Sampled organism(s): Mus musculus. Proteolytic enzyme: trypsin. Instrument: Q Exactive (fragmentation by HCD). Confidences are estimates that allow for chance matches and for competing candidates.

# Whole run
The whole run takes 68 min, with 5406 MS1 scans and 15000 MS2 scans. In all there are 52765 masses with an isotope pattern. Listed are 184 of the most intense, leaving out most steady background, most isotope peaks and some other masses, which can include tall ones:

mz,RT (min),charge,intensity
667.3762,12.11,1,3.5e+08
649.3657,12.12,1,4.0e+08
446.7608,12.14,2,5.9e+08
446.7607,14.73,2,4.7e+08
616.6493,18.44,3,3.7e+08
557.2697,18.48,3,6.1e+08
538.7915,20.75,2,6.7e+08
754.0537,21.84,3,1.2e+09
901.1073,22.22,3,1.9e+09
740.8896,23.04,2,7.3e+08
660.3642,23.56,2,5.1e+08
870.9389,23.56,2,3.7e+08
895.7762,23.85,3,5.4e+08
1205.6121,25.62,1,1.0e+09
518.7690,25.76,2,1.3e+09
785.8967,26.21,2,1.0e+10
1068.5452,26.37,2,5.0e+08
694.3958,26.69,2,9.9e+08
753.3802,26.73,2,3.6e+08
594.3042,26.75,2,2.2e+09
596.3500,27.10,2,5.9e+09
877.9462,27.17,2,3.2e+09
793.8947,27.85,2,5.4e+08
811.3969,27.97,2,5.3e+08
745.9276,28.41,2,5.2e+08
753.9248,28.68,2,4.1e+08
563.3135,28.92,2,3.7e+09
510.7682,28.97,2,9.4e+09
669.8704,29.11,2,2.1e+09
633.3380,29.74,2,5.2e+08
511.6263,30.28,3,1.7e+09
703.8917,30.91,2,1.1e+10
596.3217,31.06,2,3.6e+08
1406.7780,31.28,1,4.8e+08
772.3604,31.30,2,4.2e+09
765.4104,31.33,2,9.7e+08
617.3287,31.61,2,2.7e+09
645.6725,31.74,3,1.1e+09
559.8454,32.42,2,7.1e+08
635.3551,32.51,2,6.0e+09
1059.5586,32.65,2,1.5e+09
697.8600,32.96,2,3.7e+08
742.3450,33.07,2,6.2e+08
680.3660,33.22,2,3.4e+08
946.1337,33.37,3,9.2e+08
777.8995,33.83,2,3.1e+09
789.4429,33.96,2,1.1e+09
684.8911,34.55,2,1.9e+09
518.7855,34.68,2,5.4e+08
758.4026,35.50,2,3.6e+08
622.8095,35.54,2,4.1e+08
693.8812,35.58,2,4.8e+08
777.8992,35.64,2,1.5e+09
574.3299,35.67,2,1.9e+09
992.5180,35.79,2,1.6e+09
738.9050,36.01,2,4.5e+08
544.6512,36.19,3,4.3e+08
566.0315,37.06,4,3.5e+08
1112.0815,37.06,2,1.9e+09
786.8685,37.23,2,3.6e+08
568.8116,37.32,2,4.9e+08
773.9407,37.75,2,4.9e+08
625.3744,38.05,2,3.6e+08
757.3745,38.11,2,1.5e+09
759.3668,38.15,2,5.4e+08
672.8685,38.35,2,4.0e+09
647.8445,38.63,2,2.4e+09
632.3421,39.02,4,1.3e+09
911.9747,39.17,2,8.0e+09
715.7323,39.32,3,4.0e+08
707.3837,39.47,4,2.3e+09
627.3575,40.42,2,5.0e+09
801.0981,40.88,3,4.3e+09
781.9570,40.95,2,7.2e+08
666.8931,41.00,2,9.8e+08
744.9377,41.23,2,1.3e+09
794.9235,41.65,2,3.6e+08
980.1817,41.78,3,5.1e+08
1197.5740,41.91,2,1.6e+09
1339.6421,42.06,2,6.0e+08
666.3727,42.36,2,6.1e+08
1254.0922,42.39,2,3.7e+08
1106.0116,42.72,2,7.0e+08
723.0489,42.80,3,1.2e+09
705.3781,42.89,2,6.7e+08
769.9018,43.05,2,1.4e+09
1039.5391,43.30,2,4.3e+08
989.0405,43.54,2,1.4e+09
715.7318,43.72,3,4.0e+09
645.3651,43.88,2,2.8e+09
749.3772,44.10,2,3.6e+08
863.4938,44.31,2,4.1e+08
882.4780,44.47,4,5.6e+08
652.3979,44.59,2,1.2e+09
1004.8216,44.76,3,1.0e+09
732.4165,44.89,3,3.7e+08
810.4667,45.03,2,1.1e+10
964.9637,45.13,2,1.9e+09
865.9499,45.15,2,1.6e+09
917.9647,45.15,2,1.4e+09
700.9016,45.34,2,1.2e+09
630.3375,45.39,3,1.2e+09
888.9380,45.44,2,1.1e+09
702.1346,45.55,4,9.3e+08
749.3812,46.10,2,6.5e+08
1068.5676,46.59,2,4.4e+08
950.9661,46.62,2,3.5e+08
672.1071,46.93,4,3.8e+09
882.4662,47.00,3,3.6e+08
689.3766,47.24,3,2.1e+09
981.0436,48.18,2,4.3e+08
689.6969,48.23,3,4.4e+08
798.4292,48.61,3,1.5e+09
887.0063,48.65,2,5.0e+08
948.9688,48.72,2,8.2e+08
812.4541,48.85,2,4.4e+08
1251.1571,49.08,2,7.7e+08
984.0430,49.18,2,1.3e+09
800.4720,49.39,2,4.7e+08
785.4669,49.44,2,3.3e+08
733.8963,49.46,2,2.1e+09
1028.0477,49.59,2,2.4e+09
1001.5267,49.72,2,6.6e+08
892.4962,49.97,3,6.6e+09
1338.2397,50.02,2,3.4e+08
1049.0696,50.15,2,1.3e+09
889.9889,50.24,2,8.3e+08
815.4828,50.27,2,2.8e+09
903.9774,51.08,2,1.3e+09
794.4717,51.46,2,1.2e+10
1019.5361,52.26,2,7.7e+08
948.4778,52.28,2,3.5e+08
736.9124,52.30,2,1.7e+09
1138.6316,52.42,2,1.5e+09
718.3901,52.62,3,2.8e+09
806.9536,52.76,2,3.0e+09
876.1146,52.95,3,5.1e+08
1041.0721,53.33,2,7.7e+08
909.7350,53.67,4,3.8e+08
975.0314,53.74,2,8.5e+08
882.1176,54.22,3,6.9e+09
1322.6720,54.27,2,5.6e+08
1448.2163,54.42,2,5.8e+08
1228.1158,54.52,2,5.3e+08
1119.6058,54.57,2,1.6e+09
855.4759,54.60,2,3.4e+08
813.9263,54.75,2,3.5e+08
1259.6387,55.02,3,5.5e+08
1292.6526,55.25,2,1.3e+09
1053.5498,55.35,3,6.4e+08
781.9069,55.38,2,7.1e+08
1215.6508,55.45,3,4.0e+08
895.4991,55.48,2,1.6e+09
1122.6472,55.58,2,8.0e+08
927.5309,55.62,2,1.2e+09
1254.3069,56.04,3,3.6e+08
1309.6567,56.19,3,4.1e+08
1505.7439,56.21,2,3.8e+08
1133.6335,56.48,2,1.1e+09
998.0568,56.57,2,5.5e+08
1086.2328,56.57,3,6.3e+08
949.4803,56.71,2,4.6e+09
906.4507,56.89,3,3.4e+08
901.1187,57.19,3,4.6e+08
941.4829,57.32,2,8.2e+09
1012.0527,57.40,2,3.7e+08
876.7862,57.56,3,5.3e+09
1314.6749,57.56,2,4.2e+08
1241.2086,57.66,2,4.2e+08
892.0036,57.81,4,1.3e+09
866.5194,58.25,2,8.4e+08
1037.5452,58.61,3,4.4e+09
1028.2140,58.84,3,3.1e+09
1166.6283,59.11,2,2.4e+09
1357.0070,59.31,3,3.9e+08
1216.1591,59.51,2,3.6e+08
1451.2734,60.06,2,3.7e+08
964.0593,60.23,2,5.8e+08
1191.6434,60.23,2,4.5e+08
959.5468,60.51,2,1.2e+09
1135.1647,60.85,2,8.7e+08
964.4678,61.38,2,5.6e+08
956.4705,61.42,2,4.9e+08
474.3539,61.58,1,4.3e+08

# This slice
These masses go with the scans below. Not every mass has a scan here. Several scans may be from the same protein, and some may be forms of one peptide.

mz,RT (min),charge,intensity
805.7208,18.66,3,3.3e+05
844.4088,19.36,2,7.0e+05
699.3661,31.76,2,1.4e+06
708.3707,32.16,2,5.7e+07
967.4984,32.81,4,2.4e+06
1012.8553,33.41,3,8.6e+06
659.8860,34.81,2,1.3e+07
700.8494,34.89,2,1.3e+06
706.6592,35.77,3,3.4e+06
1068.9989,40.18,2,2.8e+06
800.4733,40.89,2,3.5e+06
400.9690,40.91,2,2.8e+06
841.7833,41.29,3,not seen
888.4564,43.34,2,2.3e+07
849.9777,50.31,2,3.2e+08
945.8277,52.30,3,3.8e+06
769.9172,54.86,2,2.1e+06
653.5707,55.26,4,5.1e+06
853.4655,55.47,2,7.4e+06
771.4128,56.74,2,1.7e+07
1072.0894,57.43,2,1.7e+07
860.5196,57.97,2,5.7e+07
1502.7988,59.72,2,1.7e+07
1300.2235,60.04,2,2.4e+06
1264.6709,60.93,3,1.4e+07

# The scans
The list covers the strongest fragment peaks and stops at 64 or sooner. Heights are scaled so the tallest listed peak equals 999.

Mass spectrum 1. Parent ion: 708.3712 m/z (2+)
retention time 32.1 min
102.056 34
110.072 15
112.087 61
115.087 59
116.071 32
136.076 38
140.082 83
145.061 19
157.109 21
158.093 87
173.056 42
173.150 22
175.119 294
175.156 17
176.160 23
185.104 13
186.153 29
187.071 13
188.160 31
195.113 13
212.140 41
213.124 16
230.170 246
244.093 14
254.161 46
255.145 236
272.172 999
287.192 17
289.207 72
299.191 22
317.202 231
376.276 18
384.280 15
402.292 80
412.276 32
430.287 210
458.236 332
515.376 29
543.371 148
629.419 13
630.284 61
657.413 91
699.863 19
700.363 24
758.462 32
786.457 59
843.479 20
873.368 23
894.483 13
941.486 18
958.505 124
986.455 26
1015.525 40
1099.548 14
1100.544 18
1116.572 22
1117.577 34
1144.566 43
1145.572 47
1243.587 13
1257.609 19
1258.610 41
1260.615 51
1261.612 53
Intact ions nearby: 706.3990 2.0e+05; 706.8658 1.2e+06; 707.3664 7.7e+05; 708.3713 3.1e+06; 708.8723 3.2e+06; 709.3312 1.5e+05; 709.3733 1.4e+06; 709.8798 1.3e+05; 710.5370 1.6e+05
Best match: [TMT6plex]-SLLNEGDGEPR
ID confidence: 99%
Ion assignments:
102.056 imm. E
112.087 imm. R-17
145.061 int GD-28
157.109 y1-18
158.093 y1-17
173.056 int GD
175.119 y1
187.071 int EG
230.170 cleaved tag
244.093 int NE
254.161 y2-18
255.145 y2-17
272.172 y2
289.207 a1
317.202 b1
402.292 a2
412.276 b2-18
430.287 b2
458.236 y4
515.376 a3
543.371 b3
629.419 a4
630.284 y6
657.413 b4
699.863 precursor-17^2
700.363 precursor-17^2 M+1
758.462 a5
786.457 b5
843.479 b6
873.368 y8
941.486 b7-17
958.505 b7
986.455 y9
1015.525 b8
1099.548 y10
1100.544 y10 M+1
1116.572 a9
1144.566 b9
1145.572 b9 M+1

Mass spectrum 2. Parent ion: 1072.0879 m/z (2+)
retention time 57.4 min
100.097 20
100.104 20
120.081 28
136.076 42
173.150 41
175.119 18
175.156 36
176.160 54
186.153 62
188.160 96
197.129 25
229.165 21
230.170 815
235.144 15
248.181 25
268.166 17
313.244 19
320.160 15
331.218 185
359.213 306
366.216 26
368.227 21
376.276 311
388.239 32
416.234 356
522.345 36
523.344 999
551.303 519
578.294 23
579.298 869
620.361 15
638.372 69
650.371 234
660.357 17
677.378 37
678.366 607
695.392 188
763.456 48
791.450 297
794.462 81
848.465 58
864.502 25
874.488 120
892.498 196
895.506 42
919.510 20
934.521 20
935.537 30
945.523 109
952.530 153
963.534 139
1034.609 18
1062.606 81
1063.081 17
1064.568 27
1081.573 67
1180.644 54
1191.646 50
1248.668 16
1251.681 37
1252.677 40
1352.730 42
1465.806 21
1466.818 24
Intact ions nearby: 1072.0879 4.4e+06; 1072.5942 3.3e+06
Best match: [TMT6plex]-EGYVLTAVEGTVGDFK[TMT6plex]
ID confidence: 99%
Ion assignments:
120.081 imm. F
136.076 imm. Y
230.170 cleaved tag
320.160 int GYV
331.218 a1
359.213 b1
376.276 y1
388.239 a2
416.234 b2
523.344 y2
551.303 a3
579.298 b3
620.361 y3-18
638.372 y3
650.371 a4
660.357 b4-18
677.378 y4-18
678.366 b4
695.392 y4
763.456 a5
791.450 b5
794.462 y5
864.502 a6
874.488 b6-18
892.498 b6
895.506 y6
934.521 y7-18
935.537 a7
945.523 b7-18
952.530 y7
963.534 b7
1034.609 a8
1062.606 b8
1063.081 precursor-18^2
1081.573 y8
1180.644 y9
1191.646 b9
1248.668 b10
1251.681 y10
1252.677 y10 M+1
1352.730 y11
1465.806 y12
1466.818 y12 M+1

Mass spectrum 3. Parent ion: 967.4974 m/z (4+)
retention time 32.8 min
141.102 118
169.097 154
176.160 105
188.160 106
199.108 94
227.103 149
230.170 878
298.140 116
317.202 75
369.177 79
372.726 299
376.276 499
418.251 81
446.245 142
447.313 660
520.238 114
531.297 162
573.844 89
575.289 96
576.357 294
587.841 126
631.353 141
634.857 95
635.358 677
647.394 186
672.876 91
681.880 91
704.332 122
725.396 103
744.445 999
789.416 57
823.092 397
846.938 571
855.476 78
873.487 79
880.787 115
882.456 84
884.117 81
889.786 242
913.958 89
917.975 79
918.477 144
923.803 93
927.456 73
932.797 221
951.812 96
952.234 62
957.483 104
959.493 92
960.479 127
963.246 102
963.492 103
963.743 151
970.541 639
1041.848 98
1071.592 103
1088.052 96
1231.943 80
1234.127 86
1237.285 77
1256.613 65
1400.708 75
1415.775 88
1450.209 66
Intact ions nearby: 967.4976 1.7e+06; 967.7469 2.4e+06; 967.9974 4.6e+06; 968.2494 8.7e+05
Best match: [TMT6plex]-SEEEK[TMT6plex]LSTSQDAAC[Carbamidomethyl]K[TMT6plex]DAEETPEPAEAK[TMT6plex]
ID confidence: 99%
Ion assignments:
141.102 int PA-28
169.097 int PA
199.108 int TP
227.103 int PE
230.170 cleaved tag
298.140 int EPA
317.202 b1
369.177 int PAEA
372.726 y5^2
376.276 y1
418.251 a2
446.245 b2
447.313 y2
531.297 b5^2
575.289 b3
576.357 y3
587.841 b6^2
631.353 b7^2
647.394 y4
672.876 b8-18^2
681.880 b8^2
704.332 b4
725.396 b9^2
744.445 y5
823.092 b16^3
846.938 b11^2
855.476 y6-18
873.487 y6
882.456 b12^2
889.786 b18^3
917.975 b13^2
918.477 b13^2 M+1
932.797 b19^3
963.246 precursor-17^4
963.492 precursor-17^4 M+1
963.743 precursor-17^4 M+2
970.541 y7
1041.848 b22^3
1071.592 y8
1088.052 y16^2
1234.127 b16^2
1400.708 y11

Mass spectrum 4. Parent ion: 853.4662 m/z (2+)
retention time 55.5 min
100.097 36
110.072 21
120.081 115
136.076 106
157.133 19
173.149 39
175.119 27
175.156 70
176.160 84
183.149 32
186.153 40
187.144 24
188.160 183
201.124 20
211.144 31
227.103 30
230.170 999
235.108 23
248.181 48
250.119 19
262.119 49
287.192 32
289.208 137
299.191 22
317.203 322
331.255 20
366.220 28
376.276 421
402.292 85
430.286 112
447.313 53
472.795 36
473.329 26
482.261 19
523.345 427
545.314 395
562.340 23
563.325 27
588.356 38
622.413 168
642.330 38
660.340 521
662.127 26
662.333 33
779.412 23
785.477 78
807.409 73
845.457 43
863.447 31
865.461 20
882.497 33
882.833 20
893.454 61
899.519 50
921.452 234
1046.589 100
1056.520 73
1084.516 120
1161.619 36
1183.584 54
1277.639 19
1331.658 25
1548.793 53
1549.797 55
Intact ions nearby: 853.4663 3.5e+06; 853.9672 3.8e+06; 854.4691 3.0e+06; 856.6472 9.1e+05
Best match: [TMT6plex]-SLDDFNYVFK[TMT6plex]
ID confidence: 99%
Ion assignments:
120.081 imm. F
136.076 imm. Y
230.170 cleaved tag
262.119 int FN
289.208 a1
317.203 b1
376.276 y1
402.292 a2
430.286 b2
523.345 y2
545.314 b3
622.413 y3
642.330 b4-18
660.340 b4
779.412 a5
785.477 y4
807.409 b5
882.497 y5-17
893.454 a6
899.519 y5
921.452 b6
1046.589 y6
1056.520 a7
1084.516 b7
1161.619 y7
1183.584 b8

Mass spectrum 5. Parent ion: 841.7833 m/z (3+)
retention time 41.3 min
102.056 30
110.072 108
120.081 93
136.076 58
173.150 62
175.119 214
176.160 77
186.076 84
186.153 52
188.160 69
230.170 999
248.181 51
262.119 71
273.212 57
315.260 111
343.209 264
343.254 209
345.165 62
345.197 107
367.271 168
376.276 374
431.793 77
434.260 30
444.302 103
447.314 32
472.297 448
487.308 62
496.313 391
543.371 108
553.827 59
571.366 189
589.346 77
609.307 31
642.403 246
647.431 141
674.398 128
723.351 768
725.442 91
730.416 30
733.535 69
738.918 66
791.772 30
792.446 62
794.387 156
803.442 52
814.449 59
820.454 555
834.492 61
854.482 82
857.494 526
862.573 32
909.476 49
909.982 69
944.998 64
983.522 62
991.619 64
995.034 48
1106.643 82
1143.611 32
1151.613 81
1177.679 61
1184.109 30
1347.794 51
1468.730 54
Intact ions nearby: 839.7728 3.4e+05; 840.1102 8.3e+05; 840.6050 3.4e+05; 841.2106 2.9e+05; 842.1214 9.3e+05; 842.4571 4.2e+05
Best match: [TMT6plex]-LEVAM[Oxidation]EEEGLADEEK[TMT6plex]K[TMT6plex]
ID confidence: 90%
Ion assignments:
102.056 imm. E
230.170 cleaved tag
315.260 a1
343.254 b1
367.271 y2^2
376.276 y1
431.793 y3^2
444.302 a2
472.297 b2
487.308 y4-18^2
496.313 y4^2
543.371 a3
553.827 y5^2
571.366 b3
589.346 y6^2
642.403 b4
674.398 y8^2
725.442 b5-64
733.535 y2
738.918 y9^2
803.442 y10^2
820.454 precursor-64^3
854.482 b6-64
862.573 y3
983.522 b7-64
991.619 y4
1106.643 y5
1177.679 y6
1347.794 y8
1468.730 b12-64

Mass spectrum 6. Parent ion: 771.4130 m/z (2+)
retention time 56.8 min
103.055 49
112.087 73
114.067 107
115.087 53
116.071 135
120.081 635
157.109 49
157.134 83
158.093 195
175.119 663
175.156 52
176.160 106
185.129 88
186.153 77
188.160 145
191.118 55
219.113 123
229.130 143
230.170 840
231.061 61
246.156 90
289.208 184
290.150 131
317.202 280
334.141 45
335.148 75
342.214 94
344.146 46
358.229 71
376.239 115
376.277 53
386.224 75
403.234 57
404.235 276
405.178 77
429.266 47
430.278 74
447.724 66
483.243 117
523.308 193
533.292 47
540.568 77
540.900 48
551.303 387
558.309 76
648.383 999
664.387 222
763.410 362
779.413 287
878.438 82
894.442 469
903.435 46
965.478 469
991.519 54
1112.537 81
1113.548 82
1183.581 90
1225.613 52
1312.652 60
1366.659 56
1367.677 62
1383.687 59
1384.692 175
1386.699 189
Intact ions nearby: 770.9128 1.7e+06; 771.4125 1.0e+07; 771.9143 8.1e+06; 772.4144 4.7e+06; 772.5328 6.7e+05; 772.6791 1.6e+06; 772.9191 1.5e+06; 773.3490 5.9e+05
Best match: [TMT6plex]-SSFIDDAFALAR
ID confidence: 99%
Ion assignments:
112.087 imm. R-17
120.081 imm. F
157.109 y1-18
157.134 int AL-28
158.093 y1-17
175.119 y1
185.129 int AL
191.118 int AF-28
219.113 int AF
229.130 y2-17
230.170 cleaved tag
231.061 int DD
246.156 y2
289.208 a1
290.150 int AFA
317.202 b1
334.141 int DAF
342.214 y3-17
344.146 int IDD
376.239 a2
386.224 b2-18
403.234 int AFAL
404.235 b2
405.178 int DAFA
430.278 y4
523.308 a3
533.292 b3-18
551.303 b3
648.383 y6
664.387 b4
763.410 y7
779.413 b5
878.438 y8
894.442 b6
965.478 b7
991.519 y9
1112.537 b8
1113.548 b8 M+1
1183.581 b9
1225.613 y11

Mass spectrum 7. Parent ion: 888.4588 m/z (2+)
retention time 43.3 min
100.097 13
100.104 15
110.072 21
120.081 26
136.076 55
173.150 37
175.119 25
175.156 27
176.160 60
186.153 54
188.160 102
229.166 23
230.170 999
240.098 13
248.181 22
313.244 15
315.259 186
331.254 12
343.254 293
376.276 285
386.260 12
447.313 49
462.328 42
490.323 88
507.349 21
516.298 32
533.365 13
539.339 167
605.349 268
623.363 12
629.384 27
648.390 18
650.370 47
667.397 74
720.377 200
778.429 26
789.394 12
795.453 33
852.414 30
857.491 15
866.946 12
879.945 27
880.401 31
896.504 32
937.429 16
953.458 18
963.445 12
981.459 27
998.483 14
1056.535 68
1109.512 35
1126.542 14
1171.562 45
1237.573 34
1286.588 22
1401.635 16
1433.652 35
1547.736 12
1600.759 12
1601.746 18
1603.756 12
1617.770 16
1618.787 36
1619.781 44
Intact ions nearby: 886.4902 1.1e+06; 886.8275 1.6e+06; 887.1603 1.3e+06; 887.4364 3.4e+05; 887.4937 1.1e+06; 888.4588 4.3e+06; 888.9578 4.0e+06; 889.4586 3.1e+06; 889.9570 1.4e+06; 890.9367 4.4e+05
Best match: [TMT6plex]-LFDDC[Carbamidomethyl]TQQYK[TMT6plex]
ID confidence: 99%
Ion assignments:
120.081 imm. F
136.076 imm. Y
230.170 cleaved tag
315.259 a1
343.254 b1
376.276 y1
462.328 a2
490.323 b2
539.339 y2
605.349 b3
650.370 y3-17
667.397 y3
720.377 b4
778.429 y4-17
795.453 y4
852.414 a5
879.945 precursor-17^2
880.401 b5
896.504 y5
953.458 a6
963.445 b6-18
981.459 b6
1056.535 y6
1109.512 b7
1171.562 y7
1237.573 b8
1286.588 y8
1433.652 y9

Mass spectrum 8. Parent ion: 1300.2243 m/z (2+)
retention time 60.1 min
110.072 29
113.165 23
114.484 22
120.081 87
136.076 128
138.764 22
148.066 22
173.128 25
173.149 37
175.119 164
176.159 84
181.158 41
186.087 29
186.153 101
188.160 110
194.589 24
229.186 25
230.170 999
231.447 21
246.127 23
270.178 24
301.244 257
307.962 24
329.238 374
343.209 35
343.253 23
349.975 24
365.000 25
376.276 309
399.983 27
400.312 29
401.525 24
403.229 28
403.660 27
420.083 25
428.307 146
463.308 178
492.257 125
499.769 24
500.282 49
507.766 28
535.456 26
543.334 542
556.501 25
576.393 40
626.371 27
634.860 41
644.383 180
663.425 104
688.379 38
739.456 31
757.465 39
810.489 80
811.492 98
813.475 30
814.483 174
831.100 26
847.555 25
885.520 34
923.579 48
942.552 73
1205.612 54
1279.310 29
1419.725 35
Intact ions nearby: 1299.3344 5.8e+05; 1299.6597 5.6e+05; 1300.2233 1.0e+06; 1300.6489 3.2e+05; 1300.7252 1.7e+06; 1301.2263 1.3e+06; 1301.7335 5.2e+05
Best match: [TMT6plex]-VVDTLGAGDTFNASVIFSLSK[TMT6plex]
ID confidence: 99%
Ion assignments:
120.081 imm. F
186.087 int NA
230.170 cleaved tag
301.244 a1
329.238 b1
376.276 y1
400.312 a2
428.307 b2
463.308 y2
543.334 b3
576.393 y3
626.371 b4-18
644.383 b4
663.425 y4
739.456 b5-18
757.465 b5
810.489 y5
814.483 b6
885.520 b7
923.579 y6
942.552 b8
1419.725 b12

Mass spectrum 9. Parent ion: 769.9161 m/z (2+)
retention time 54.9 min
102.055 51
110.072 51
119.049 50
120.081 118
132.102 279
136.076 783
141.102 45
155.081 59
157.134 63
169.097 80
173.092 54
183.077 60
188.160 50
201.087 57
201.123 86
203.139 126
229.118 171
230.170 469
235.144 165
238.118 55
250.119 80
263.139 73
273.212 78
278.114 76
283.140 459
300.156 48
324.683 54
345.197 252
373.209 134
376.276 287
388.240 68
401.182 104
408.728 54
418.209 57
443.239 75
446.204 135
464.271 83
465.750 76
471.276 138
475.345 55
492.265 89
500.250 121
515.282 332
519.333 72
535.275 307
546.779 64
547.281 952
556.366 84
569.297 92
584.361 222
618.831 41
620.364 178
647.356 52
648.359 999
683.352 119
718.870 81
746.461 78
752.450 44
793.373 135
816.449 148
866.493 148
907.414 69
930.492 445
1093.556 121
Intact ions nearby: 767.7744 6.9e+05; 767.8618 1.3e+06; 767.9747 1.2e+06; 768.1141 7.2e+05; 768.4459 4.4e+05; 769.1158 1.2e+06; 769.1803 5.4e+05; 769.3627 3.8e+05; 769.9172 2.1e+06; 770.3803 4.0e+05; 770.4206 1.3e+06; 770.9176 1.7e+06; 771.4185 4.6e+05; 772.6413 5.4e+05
Best match: [TMT6plex]-DFWDNLE[Methyl]K[TMT6plex]
ID confidence: 40%
Also possible: another sequence or form (prob. 60%)
Ion assignments:
120.081 imm. F
230.170 cleaved tag
345.197 b1
376.276 y1
464.271 a2
492.265 b2
515.282 y6-18^2
519.333 y2
746.461 y4
793.373 b4
907.414 b5

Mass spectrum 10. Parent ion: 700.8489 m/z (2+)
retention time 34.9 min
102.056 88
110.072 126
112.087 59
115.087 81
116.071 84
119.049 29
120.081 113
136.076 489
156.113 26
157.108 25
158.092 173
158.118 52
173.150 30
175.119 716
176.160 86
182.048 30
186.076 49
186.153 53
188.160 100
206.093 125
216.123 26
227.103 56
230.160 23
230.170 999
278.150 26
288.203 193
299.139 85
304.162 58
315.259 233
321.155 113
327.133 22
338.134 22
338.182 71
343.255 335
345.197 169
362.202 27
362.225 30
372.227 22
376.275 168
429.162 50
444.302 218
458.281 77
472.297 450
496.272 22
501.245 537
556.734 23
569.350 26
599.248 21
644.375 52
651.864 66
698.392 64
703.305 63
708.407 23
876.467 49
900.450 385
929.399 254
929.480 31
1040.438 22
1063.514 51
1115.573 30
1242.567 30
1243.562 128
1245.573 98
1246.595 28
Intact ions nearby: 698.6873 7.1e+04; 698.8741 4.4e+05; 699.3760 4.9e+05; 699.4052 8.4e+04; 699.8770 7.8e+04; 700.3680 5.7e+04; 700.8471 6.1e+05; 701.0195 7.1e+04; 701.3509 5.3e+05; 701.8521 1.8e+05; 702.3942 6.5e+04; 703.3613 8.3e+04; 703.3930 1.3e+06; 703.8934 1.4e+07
Best match: [TMT6plex]-LEPESDYYR
ID confidence: 99%
Ion assignments:
102.056 imm. E
112.087 imm. R-17
136.076 imm. Y
157.108 y1-18
158.092 y1-17
175.119 y1
227.103 int EP
230.170 cleaved tag
299.139 int YY-28
315.259 a1
321.155 y2-17
327.133 int YY
338.182 y2
343.255 b1
429.162 int PESD
444.302 a2
472.297 b2
501.245 y3
569.350 b3
599.248 y4-17
698.392 b4
703.305 y5
900.450 b6
929.399 y7
1040.438 y8-18
1063.514 b7

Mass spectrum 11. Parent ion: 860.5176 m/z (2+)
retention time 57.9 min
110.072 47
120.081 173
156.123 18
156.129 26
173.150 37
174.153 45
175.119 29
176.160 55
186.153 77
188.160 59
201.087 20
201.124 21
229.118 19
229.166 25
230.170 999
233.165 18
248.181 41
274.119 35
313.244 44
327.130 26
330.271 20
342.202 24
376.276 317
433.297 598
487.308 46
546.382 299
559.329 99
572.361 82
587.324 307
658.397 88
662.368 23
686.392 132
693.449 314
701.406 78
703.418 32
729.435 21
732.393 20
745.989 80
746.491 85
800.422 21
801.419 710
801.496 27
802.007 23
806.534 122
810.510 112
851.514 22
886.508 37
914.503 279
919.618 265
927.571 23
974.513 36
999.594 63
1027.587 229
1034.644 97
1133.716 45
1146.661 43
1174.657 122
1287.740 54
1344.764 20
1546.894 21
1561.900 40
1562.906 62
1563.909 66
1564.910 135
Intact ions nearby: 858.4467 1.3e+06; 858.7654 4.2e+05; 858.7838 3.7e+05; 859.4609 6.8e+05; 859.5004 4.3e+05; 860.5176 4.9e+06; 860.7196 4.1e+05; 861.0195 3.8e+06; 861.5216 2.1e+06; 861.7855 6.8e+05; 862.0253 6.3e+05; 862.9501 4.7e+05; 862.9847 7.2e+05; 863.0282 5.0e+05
Best match: [TMT6plex]-EK[Succinyl]VDLLFLGK[TMT6plex]
ID confidence: 90%
Ion assignments:
120.081 imm. F
201.124 int DL-28
229.118 int DL
230.170 cleaved tag
342.202 int DLL
376.276 y1
433.297 y2
546.382 y3
559.329 a2
587.324 b2
658.397 a3
686.392 b3
693.449 y4
801.419 b4
806.534 y5
851.514 precursor-18^2
886.508 a5
914.503 b5
919.618 y6
999.594 a6
1027.587 b6
1034.644 y7
1133.716 y8
1146.661 a7
1174.657 b7
1287.740 b8
1344.764 b9

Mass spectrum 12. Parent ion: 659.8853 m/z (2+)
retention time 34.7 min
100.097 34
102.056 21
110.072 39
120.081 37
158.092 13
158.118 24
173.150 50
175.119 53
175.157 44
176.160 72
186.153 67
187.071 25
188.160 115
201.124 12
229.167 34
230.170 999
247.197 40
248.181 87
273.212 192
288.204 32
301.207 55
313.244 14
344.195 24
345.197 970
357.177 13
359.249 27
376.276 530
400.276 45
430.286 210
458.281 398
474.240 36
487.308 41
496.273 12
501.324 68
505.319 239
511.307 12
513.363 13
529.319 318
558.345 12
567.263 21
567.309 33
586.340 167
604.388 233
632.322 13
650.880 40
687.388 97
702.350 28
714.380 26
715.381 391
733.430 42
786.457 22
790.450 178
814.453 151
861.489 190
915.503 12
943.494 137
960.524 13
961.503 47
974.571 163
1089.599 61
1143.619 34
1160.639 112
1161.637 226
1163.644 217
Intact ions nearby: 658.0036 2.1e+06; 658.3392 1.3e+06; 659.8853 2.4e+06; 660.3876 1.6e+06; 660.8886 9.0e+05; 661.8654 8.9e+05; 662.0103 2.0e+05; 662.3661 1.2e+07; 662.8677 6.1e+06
Best match: [TMT6plex]-DLAGEVEK[TMT6plex]
ID confidence: 99%
Ion assignments:
102.056 imm. E
187.071 int GE
230.170 cleaved tag
345.197 b1
357.177 int AGEV
359.249 y1-17
376.276 y1
430.286 a2
458.281 b2
487.308 y2-18
501.324 a3
505.319 y2
511.307 b3-18
529.319 b3
558.345 a4
586.340 b4
604.388 y3
650.880 precursor-18^2
687.388 a5
715.381 b5
733.430 y4
786.457 a6
790.450 y5
814.453 b6
861.489 y6
915.503 a7
943.494 b7
974.571 y7

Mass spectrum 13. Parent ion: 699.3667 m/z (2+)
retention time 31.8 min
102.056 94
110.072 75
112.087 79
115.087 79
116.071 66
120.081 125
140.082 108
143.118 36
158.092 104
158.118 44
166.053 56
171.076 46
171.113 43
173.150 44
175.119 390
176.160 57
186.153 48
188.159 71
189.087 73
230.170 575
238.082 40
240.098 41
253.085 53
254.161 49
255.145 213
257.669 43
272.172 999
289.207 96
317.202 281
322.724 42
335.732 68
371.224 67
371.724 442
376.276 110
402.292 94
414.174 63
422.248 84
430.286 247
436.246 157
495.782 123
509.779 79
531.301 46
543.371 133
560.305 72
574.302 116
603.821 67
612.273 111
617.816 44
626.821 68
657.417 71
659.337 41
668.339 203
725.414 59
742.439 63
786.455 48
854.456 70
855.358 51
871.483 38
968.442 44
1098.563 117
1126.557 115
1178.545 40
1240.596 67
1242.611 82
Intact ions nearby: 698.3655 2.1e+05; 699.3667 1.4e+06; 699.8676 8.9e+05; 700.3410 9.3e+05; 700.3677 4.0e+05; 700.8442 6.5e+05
Compared with scan 1, this peptide measures about 18.01 Da lighter. The peaks in common include that scan's b1, b2, b3, b4, b5, y1 and y2. Shifted by that mass: that scan's b9 to 1126.557, y6 to 612.273, y8 to 855.358, y9 to 968.442.
Best match: [TMT6plex]-SLLNEGD[Dehydrated]GEPR
ID confidence: 75%
Also possible: [TMT6plex]-SLLNEGDGE[Dehydrated]PR (prob. 10%); another sequence or form (prob. 15%)
Ion assignments for the first candidate:
102.056 imm. E
112.087 imm. R-17
158.092 y1-17
175.119 y1
230.170 cleaved tag
254.161 y2-18
255.145 y2-17
272.172 y2
289.207 a1
317.202 b1
402.292 a2
430.286 b2
543.371 b3
612.273 y6
657.417 b4
786.455 b5
855.358 y8
968.442 y9
1098.563 a9
1126.557 b9

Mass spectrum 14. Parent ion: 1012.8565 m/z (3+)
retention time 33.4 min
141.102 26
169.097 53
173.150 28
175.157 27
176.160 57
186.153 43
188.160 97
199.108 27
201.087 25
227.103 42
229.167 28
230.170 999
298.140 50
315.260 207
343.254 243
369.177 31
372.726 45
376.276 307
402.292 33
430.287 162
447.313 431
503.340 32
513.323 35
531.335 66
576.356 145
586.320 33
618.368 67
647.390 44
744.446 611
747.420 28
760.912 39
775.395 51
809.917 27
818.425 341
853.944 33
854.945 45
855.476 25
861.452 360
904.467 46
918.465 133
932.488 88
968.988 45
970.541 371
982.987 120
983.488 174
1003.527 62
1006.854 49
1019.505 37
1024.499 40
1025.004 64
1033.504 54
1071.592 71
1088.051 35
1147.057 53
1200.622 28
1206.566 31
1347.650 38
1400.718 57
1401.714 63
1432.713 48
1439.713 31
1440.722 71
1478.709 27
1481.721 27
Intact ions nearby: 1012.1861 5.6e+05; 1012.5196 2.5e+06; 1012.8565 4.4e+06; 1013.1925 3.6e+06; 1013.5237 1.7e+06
Best match: [TMT6plex]-LSTSQDAAC[Carbamidomethyl]K[TMT6plex]DAEETPEPAEAK[TMT6plex] with an M+1 precursor
ID confidence: 99%
Ion assignments:
141.102 int PA-28
169.097 int PA
199.108 int TP
201.087 int AE
227.103 int PE
230.170 cleaved tag
298.140 int EPA
315.260 a1
343.254 b1
369.177 int PAEA
372.726 y5^2
376.276 y1
402.292 a2
430.287 b2
447.313 y2
503.340 a3
513.323 b3-18
531.335 b3
576.356 y3
618.368 b4
647.390 y4
744.446 y5
760.912 b10^2
809.917 b11-17^2
818.425 b11^2
853.944 b12^2
855.476 y6-18
861.452 b6
918.465 b13^2
932.488 b7
970.541 y7
982.987 b14^2
983.488 b14^2 M+1
1003.527 b8
1006.854 precursor-17^3
1024.499 b15-18^2
1025.004 b15-17^2
1033.504 b15^2
1071.592 y8
1088.051 y16^2
1200.622 y9
1400.718 y11
1401.714 y11 M+1

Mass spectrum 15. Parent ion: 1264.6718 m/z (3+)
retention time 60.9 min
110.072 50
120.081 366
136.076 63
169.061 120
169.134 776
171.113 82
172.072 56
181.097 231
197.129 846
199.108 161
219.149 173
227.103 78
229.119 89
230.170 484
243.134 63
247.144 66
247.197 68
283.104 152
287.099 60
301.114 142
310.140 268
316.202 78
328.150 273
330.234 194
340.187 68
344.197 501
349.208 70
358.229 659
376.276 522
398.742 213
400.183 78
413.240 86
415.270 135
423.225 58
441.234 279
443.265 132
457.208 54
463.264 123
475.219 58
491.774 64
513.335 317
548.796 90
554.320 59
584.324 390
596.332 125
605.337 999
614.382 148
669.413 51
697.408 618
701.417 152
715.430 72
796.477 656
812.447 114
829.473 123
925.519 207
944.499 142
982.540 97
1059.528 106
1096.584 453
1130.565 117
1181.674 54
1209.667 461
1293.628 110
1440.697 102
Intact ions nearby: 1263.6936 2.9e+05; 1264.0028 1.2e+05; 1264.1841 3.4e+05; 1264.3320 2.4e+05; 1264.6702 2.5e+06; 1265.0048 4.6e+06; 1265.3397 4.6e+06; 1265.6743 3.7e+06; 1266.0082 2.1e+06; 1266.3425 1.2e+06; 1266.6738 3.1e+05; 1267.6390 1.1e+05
Best match: [TMT6plex]-QPELVEGNLPVFVFPTELIFYADDQSTHK[TMT6plex]
ID confidence: 99%
Ion assignments:
110.072 imm. H
120.081 imm. F
136.076 imm. Y
169.134 int PV-28
171.113 int PT-28
172.072 int GN
181.097 int PT-18
197.129 int PV
199.108 int PT
219.149 int VF-28
227.103 int PE
229.119 int VE
230.170 cleaved tag
243.134 int EL
247.144 int VF
283.104 int EGN-18
301.114 int EGN
310.140 int PTE-18
328.150 int PTE
330.234 a1
340.187 int PEL
344.197 int PVF
358.229 b1
376.276 y1
400.183 int VEGN
441.234 int PTEL
443.265 int PVFV
475.219 int FPTE
513.335 y2
554.320 int PTELI
584.324 b3
614.382 y3
669.413 a4
697.408 b4
701.417 y4
796.477 b5
812.447 y5-17
829.473 y5
925.519 b6
944.499 y6
982.540 b7
1059.528 y7
1096.584 b8
1130.565 y8
1181.674 a9
1209.667 b9
1293.628 y9
1440.697 y10

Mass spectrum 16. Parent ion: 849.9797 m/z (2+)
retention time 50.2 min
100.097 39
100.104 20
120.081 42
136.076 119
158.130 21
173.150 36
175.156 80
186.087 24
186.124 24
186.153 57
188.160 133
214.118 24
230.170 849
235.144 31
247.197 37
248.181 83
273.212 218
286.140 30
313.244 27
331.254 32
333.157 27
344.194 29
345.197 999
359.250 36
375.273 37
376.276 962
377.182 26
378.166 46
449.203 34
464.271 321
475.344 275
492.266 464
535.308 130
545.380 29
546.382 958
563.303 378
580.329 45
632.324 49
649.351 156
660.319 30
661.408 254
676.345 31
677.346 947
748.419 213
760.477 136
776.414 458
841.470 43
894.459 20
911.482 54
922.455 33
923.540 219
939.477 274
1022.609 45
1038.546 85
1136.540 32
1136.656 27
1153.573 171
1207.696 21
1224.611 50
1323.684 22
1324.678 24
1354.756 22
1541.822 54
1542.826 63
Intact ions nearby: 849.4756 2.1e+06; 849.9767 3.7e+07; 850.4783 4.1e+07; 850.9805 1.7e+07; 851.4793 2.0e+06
Best match: [TMT6plex]-DFANVYVDAVK[TMT6plex]
ID confidence: 99%
Ion assignments:
120.081 imm. F
136.076 imm. Y
186.087 int AN
186.124 int NV-28
214.118 int NV
230.170 cleaved tag
286.140 int VDA
333.157 int FAN
345.197 b1
359.250 y1-17
376.276 y1
377.182 int NVY
378.166 int YVD
449.203 int YVDA
464.271 a2
475.344 y2
492.266 b2
535.308 a3
546.382 y3
563.303 b3
649.351 a4
660.319 b4-17
661.408 y4
677.346 b4
748.419 a5
760.477 y5
776.414 b5
841.470 precursor-17^2
911.482 a6
922.455 b6-17
923.540 y6
939.477 b6
1022.609 y7
1038.546 b7
1136.540 b8-17
1136.656 y8
1153.573 b8
1207.696 y9
1224.611 b9
1323.684 b10
1324.678 b10 M+1
1354.756 y10

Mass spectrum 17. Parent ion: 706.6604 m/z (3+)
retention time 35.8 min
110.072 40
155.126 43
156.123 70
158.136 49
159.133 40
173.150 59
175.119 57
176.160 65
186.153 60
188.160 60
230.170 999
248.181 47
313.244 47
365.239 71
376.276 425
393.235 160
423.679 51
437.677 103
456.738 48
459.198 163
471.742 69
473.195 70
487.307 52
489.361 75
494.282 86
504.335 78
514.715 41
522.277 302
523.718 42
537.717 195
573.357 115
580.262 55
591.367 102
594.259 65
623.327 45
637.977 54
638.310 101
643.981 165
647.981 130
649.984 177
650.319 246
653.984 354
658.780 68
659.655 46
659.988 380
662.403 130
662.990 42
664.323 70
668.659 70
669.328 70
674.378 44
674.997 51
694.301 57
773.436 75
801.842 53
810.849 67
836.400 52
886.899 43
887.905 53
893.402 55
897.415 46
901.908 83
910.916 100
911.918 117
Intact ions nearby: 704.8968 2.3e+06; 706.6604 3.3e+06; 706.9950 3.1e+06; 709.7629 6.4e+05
Best match: none found

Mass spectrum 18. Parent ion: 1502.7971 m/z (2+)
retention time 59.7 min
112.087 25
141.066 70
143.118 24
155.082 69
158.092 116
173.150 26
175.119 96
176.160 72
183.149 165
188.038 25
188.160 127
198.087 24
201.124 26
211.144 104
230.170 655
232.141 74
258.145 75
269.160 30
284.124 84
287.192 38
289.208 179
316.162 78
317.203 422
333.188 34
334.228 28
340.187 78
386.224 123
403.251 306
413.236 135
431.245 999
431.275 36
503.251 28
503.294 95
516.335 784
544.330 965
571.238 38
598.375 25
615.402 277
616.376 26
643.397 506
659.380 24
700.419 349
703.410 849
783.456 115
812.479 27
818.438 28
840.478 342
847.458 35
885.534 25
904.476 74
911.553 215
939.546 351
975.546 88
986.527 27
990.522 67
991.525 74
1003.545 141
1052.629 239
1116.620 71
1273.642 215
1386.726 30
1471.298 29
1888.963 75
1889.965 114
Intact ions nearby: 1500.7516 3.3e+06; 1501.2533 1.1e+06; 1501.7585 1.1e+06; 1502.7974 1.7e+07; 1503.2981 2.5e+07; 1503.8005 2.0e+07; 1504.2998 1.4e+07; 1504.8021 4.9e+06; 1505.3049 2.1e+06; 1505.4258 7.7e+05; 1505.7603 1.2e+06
Best match: [TMT6plex]-SNLVGM[Oxidation]GVIPLEYLPGETADSLGLTGR
ID confidence: 99%
Ion assignments:
112.087 imm. R-17
155.082 int PG
158.092 y1-17
175.119 y1
183.149 int IP-28
201.124 int SL
211.144 int IP
230.170 cleaved tag
232.141 y2
258.145 int SLG
284.124 int PGE
289.208 a1
316.162 y3-17
317.203 b1
333.188 y3
340.187 int PLE
403.251 a2
413.236 b2-18
431.245 b2
503.251 int PLEY
503.294 y5
516.335 a3
544.330 b3
571.238 int PGETAD
615.402 a4
616.376 y6
643.397 b4
700.419 b5
703.410 y7
783.456 b6-64
818.438 y8
840.478 b7-64
847.458 b6
904.476 b7
939.546 b8-64
975.546 a8
986.527 b8-17
990.522 y10
991.525 y10 M+1
1003.545 b8
1052.629 b9-64
1116.620 b9
1273.642 y13
1386.726 y14
1888.963 y18
1889.965 y18 M+1

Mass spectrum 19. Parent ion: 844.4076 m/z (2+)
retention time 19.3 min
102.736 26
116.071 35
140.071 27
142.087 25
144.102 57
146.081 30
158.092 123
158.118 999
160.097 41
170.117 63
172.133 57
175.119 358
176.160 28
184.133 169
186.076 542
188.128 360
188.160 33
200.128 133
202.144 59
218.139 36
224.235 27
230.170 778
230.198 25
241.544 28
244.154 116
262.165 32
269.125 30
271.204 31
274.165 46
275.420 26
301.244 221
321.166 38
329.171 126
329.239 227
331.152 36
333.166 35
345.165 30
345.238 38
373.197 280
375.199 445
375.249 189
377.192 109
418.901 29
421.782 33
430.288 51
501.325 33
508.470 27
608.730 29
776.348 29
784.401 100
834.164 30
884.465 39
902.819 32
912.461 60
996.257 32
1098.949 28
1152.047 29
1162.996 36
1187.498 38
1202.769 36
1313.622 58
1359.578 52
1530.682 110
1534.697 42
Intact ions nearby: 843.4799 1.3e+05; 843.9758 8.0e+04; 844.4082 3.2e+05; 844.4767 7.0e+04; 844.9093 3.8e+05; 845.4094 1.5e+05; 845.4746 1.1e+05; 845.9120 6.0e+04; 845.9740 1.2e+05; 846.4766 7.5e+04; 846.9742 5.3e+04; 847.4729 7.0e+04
Best match: [TMT6plex]-VTAD[Dehydrated]GEQTGQDAER
ID confidence: 75%
Also possible: [TMT6plex]-VTADGE[Dehydrated]QTGQDAER (prob. 15%)
Ion assignments for the first candidate:
158.092 y1-17
175.119 y1
230.170 cleaved tag
301.244 a1
329.239 b1
375.199 y3
430.288 b2
501.325 b3
776.348 y7
784.401 b6
884.465 a7
912.461 b7
1187.498 y11
1313.622 b11
1359.578 y13

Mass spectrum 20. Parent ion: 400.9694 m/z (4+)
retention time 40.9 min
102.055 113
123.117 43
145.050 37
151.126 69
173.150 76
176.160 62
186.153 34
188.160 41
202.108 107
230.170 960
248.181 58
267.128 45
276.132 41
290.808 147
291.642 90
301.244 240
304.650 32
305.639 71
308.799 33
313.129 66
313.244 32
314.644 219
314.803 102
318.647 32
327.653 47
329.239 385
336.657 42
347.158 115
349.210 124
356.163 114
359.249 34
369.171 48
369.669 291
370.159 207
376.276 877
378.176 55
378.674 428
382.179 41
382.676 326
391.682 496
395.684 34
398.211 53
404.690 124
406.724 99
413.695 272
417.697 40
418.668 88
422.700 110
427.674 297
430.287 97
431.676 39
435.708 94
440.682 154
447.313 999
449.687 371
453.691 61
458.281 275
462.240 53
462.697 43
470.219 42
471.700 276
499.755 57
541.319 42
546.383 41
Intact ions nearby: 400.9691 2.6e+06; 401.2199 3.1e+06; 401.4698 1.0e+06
Best match: [TMT6plex]-VETTEDLVAK[TMT6plex], carrying a calcium ion in place of two protons (+37.947 Da) at an undetermined site
ID confidence: 90%
Ion assignments:
102.055 imm. E
230.170 cleaved tag
301.244 a1
329.239 b1
359.249 y1-17
376.276 y1
398.211 y5-17^2
406.724 y5^2
430.287 a2
447.313 y2
458.281 b2
462.240 y6-18^2
541.319 b3-18
546.383 y3

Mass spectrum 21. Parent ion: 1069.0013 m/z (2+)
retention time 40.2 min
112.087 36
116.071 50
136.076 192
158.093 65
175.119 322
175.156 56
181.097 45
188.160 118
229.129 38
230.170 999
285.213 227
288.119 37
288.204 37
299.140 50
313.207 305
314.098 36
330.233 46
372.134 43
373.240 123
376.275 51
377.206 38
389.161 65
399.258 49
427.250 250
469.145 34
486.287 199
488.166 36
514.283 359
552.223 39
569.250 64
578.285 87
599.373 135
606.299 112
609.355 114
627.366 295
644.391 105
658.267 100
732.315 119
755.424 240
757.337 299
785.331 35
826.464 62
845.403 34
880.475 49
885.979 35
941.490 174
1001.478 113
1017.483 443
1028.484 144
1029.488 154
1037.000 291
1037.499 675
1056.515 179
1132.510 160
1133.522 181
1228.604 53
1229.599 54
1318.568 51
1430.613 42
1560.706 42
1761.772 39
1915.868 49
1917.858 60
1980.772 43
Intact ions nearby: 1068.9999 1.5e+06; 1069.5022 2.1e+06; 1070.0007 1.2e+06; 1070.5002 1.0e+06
Best match: [TMT6plex]-M[Oxidation]NSLQADDTAIYYC[Carbamidomethyl]AR
ID confidence: 99%
Ion assignments:
112.087 imm. R-17
136.076 imm. Y
158.093 y1-17
175.119 y1
229.129 y2-17
230.170 cleaved tag
377.206 b1
389.161 y3-17
427.250 b2-64
514.283 b3-64
552.223 y4-17
569.250 y4
578.285 b3
627.366 b4-64
732.315 y5
755.424 b5-64
826.464 b6-64
845.403 y6
941.490 b7-64
1017.483 y8
1037.000 precursor-64^2
1037.499 precursor-64^2 M+1
1056.515 b8-64
1132.510 y9
1133.522 y9 M+1
1228.604 b10-64
1229.599 b10-64 M+1
1318.568 y11

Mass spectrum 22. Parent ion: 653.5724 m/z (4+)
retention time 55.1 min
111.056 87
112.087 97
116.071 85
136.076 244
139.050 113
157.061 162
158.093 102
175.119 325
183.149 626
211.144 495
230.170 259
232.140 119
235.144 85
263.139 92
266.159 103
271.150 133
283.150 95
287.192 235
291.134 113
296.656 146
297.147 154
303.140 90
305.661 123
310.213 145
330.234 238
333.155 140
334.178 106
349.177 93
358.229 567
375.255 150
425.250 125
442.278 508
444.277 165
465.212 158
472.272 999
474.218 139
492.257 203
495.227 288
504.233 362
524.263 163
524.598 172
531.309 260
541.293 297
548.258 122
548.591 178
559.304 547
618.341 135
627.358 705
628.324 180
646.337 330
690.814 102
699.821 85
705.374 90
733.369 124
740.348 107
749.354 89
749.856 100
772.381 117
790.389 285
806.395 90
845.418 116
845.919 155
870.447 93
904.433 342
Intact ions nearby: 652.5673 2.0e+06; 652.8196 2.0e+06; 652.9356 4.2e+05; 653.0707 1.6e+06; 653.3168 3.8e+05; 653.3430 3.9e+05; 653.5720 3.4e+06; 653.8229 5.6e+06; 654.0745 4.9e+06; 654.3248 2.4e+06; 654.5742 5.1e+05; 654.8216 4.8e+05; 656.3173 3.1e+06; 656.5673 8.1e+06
Best match: [TMT6plex]-GANSSSGNPLVYLDVGADGQPLGR plus a calcium ion in place of two protons (+37.947 Da), site not determined
ID confidence: 90%
Ion assignments:
112.087 imm. R-17
136.076 imm. Y
158.093 y1-17
175.119 y1
183.149 int PL-28
211.144 int PL
230.170 cleaved tag
232.140 y2
235.144 int VY-28
263.139 int VY
287.192 b1
310.213 int PLV
330.234 a2
358.229 b2
425.250 y4-17
442.278 y4
444.277 a3
472.272 b3
495.227 y10-18^2
504.233 y10^2
531.309 a4
541.293 b4-18
559.304 b4
618.341 a5
627.358 y6
628.324 b5-18
646.337 b5
690.814 y13-18^2
699.821 y13^2
705.374 a6
733.369 b6
740.348 y14-18^2
749.354 y14^2
749.856 y14^2 M+1
772.381 b7-18
790.389 b7
845.418 y16-18^2
845.919 y16-18^2 M+1
904.433 b8

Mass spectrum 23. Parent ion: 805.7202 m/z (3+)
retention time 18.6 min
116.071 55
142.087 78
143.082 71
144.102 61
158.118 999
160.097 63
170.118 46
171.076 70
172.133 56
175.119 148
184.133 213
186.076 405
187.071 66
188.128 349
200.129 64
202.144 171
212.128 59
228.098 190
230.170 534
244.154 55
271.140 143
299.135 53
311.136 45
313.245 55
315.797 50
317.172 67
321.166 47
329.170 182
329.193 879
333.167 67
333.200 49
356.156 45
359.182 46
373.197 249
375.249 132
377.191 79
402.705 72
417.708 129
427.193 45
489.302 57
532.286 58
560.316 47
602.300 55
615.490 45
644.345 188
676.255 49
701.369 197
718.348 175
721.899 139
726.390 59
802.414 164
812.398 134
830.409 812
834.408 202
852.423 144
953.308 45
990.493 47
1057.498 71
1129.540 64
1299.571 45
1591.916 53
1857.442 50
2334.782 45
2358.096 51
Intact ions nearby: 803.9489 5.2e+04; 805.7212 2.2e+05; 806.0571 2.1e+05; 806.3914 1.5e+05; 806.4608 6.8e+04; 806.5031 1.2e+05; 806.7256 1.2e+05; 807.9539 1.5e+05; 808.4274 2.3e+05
Best match: no peptide assigned

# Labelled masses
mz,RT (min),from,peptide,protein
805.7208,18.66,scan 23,unknown,-
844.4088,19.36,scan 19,[TMT6plex]-VTAD[Dehydrated]GEQTGQDAER (site uncertain),Lama2
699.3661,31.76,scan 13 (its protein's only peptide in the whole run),[TMT6plex]-SLLNEGD[Dehydrated]GEPR (site uncertain),Armt1 (rests on one peptide)
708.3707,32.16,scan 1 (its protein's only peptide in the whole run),[TMT6plex]-SLLNEGDGEPR,Armt1 (rests on one peptide)
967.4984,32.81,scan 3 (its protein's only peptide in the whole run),[TMT6plex]-SEEEK[TMT6plex]LSTSQDAAC[Carbamidomethyl]K[TMT6plex]DAEETPEPAEAK[TMT6plex],Ppp6r3 (rests on one peptide)
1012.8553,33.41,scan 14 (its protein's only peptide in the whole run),[TMT6plex]-LSTSQDAAC[Carbamidomethyl]K[TMT6plex]DAEETPEPAEAK[TMT6plex] with an M+1 precursor,Ppp6r3 (rests on one peptide)
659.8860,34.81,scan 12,[TMT6plex]-DLAGEVEK[TMT6plex],Ap1g1
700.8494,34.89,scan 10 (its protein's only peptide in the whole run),[TMT6plex]-LEPESDYYR,Angptl1 (rests on one peptide)
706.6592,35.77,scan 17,unknown,-
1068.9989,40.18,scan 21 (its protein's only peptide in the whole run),[TMT6plex]-M[Oxidation]NSLQADDTAIYYC[Carbamidomethyl]AR,Ighv2-2 (rests on one peptide)
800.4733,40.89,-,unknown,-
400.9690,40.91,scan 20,[TMT6plex]-VETTEDLVAK[TMT6plex] + a calcium ion in place of two protons (+37.947 Da) (site open),Etfb
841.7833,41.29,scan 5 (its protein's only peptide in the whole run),[TMT6plex]-LEVAM[Oxidation]EEEGLADEEK[TMT6plex]K[TMT6plex],Stk38l (rests on one peptide)
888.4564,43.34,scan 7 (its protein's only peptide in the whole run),[TMT6plex]-LFDDC[Carbamidomethyl]TQQYK[TMT6plex],Ppp2r5d (rests on one peptide)
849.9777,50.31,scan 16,[TMT6plex]-DFANVYVDAVK[TMT6plex],Apoa1
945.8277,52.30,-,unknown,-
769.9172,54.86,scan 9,[TMT6plex]-DFWDNLE[Methyl]K[TMT6plex] (only a guess),"Apoa1, if the peptide is right"
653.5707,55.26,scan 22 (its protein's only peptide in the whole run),[TMT6plex]-GANSSSGNPLVYLDVGADGQPLGR with a calcium ion in place of two protons (+37.947 Da) (unlocalised),Ppif (rests on one peptide)
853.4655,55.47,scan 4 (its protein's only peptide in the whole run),[TMT6plex]-SLDDFNYVFK[TMT6plex],Alox15 (rests on one peptide)
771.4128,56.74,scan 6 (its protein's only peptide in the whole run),[TMT6plex]-SSFIDDAFALAR,Enpep (rests on one peptide)
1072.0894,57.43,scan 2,[TMT6plex]-EGYVLTAVEGTVGDFK[TMT6plex],Nomo1
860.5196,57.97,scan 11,[TMT6plex]-EK[Succinyl]VDLLFLGK[TMT6plex],Etfb
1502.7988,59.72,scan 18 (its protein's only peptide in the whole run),[TMT6plex]-SNLVGM[Oxidation]GVIPLEYLPGETADSLGLTGR,Aco1 (rests on one peptide)
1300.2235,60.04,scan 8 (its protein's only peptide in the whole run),[TMT6plex]-VVDTLGAGDTFNASVIFSLSK[TMT6plex],Khk (rests on one peptide)
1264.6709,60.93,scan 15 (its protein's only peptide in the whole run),[TMT6plex]-QPELVEGNLPVFVFPTELIFYADDQSTHK[TMT6plex],Mospd1 (rests on one peptide)

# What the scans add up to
- Scans 3 and 14: 2 peptides of Serine/threonine-protein phosphatase 6 regulatory subunit 3 (Ppp6r3, Q922D4). These scans cover residues 788-814 of its 844 residues.
- Scans 11 and 20: 2 peptides of Electron transfer flavoprotein subunit beta (Etfb, Q9DCW4). These scans cover residues 115-124 and 239-248 of its 255 residues.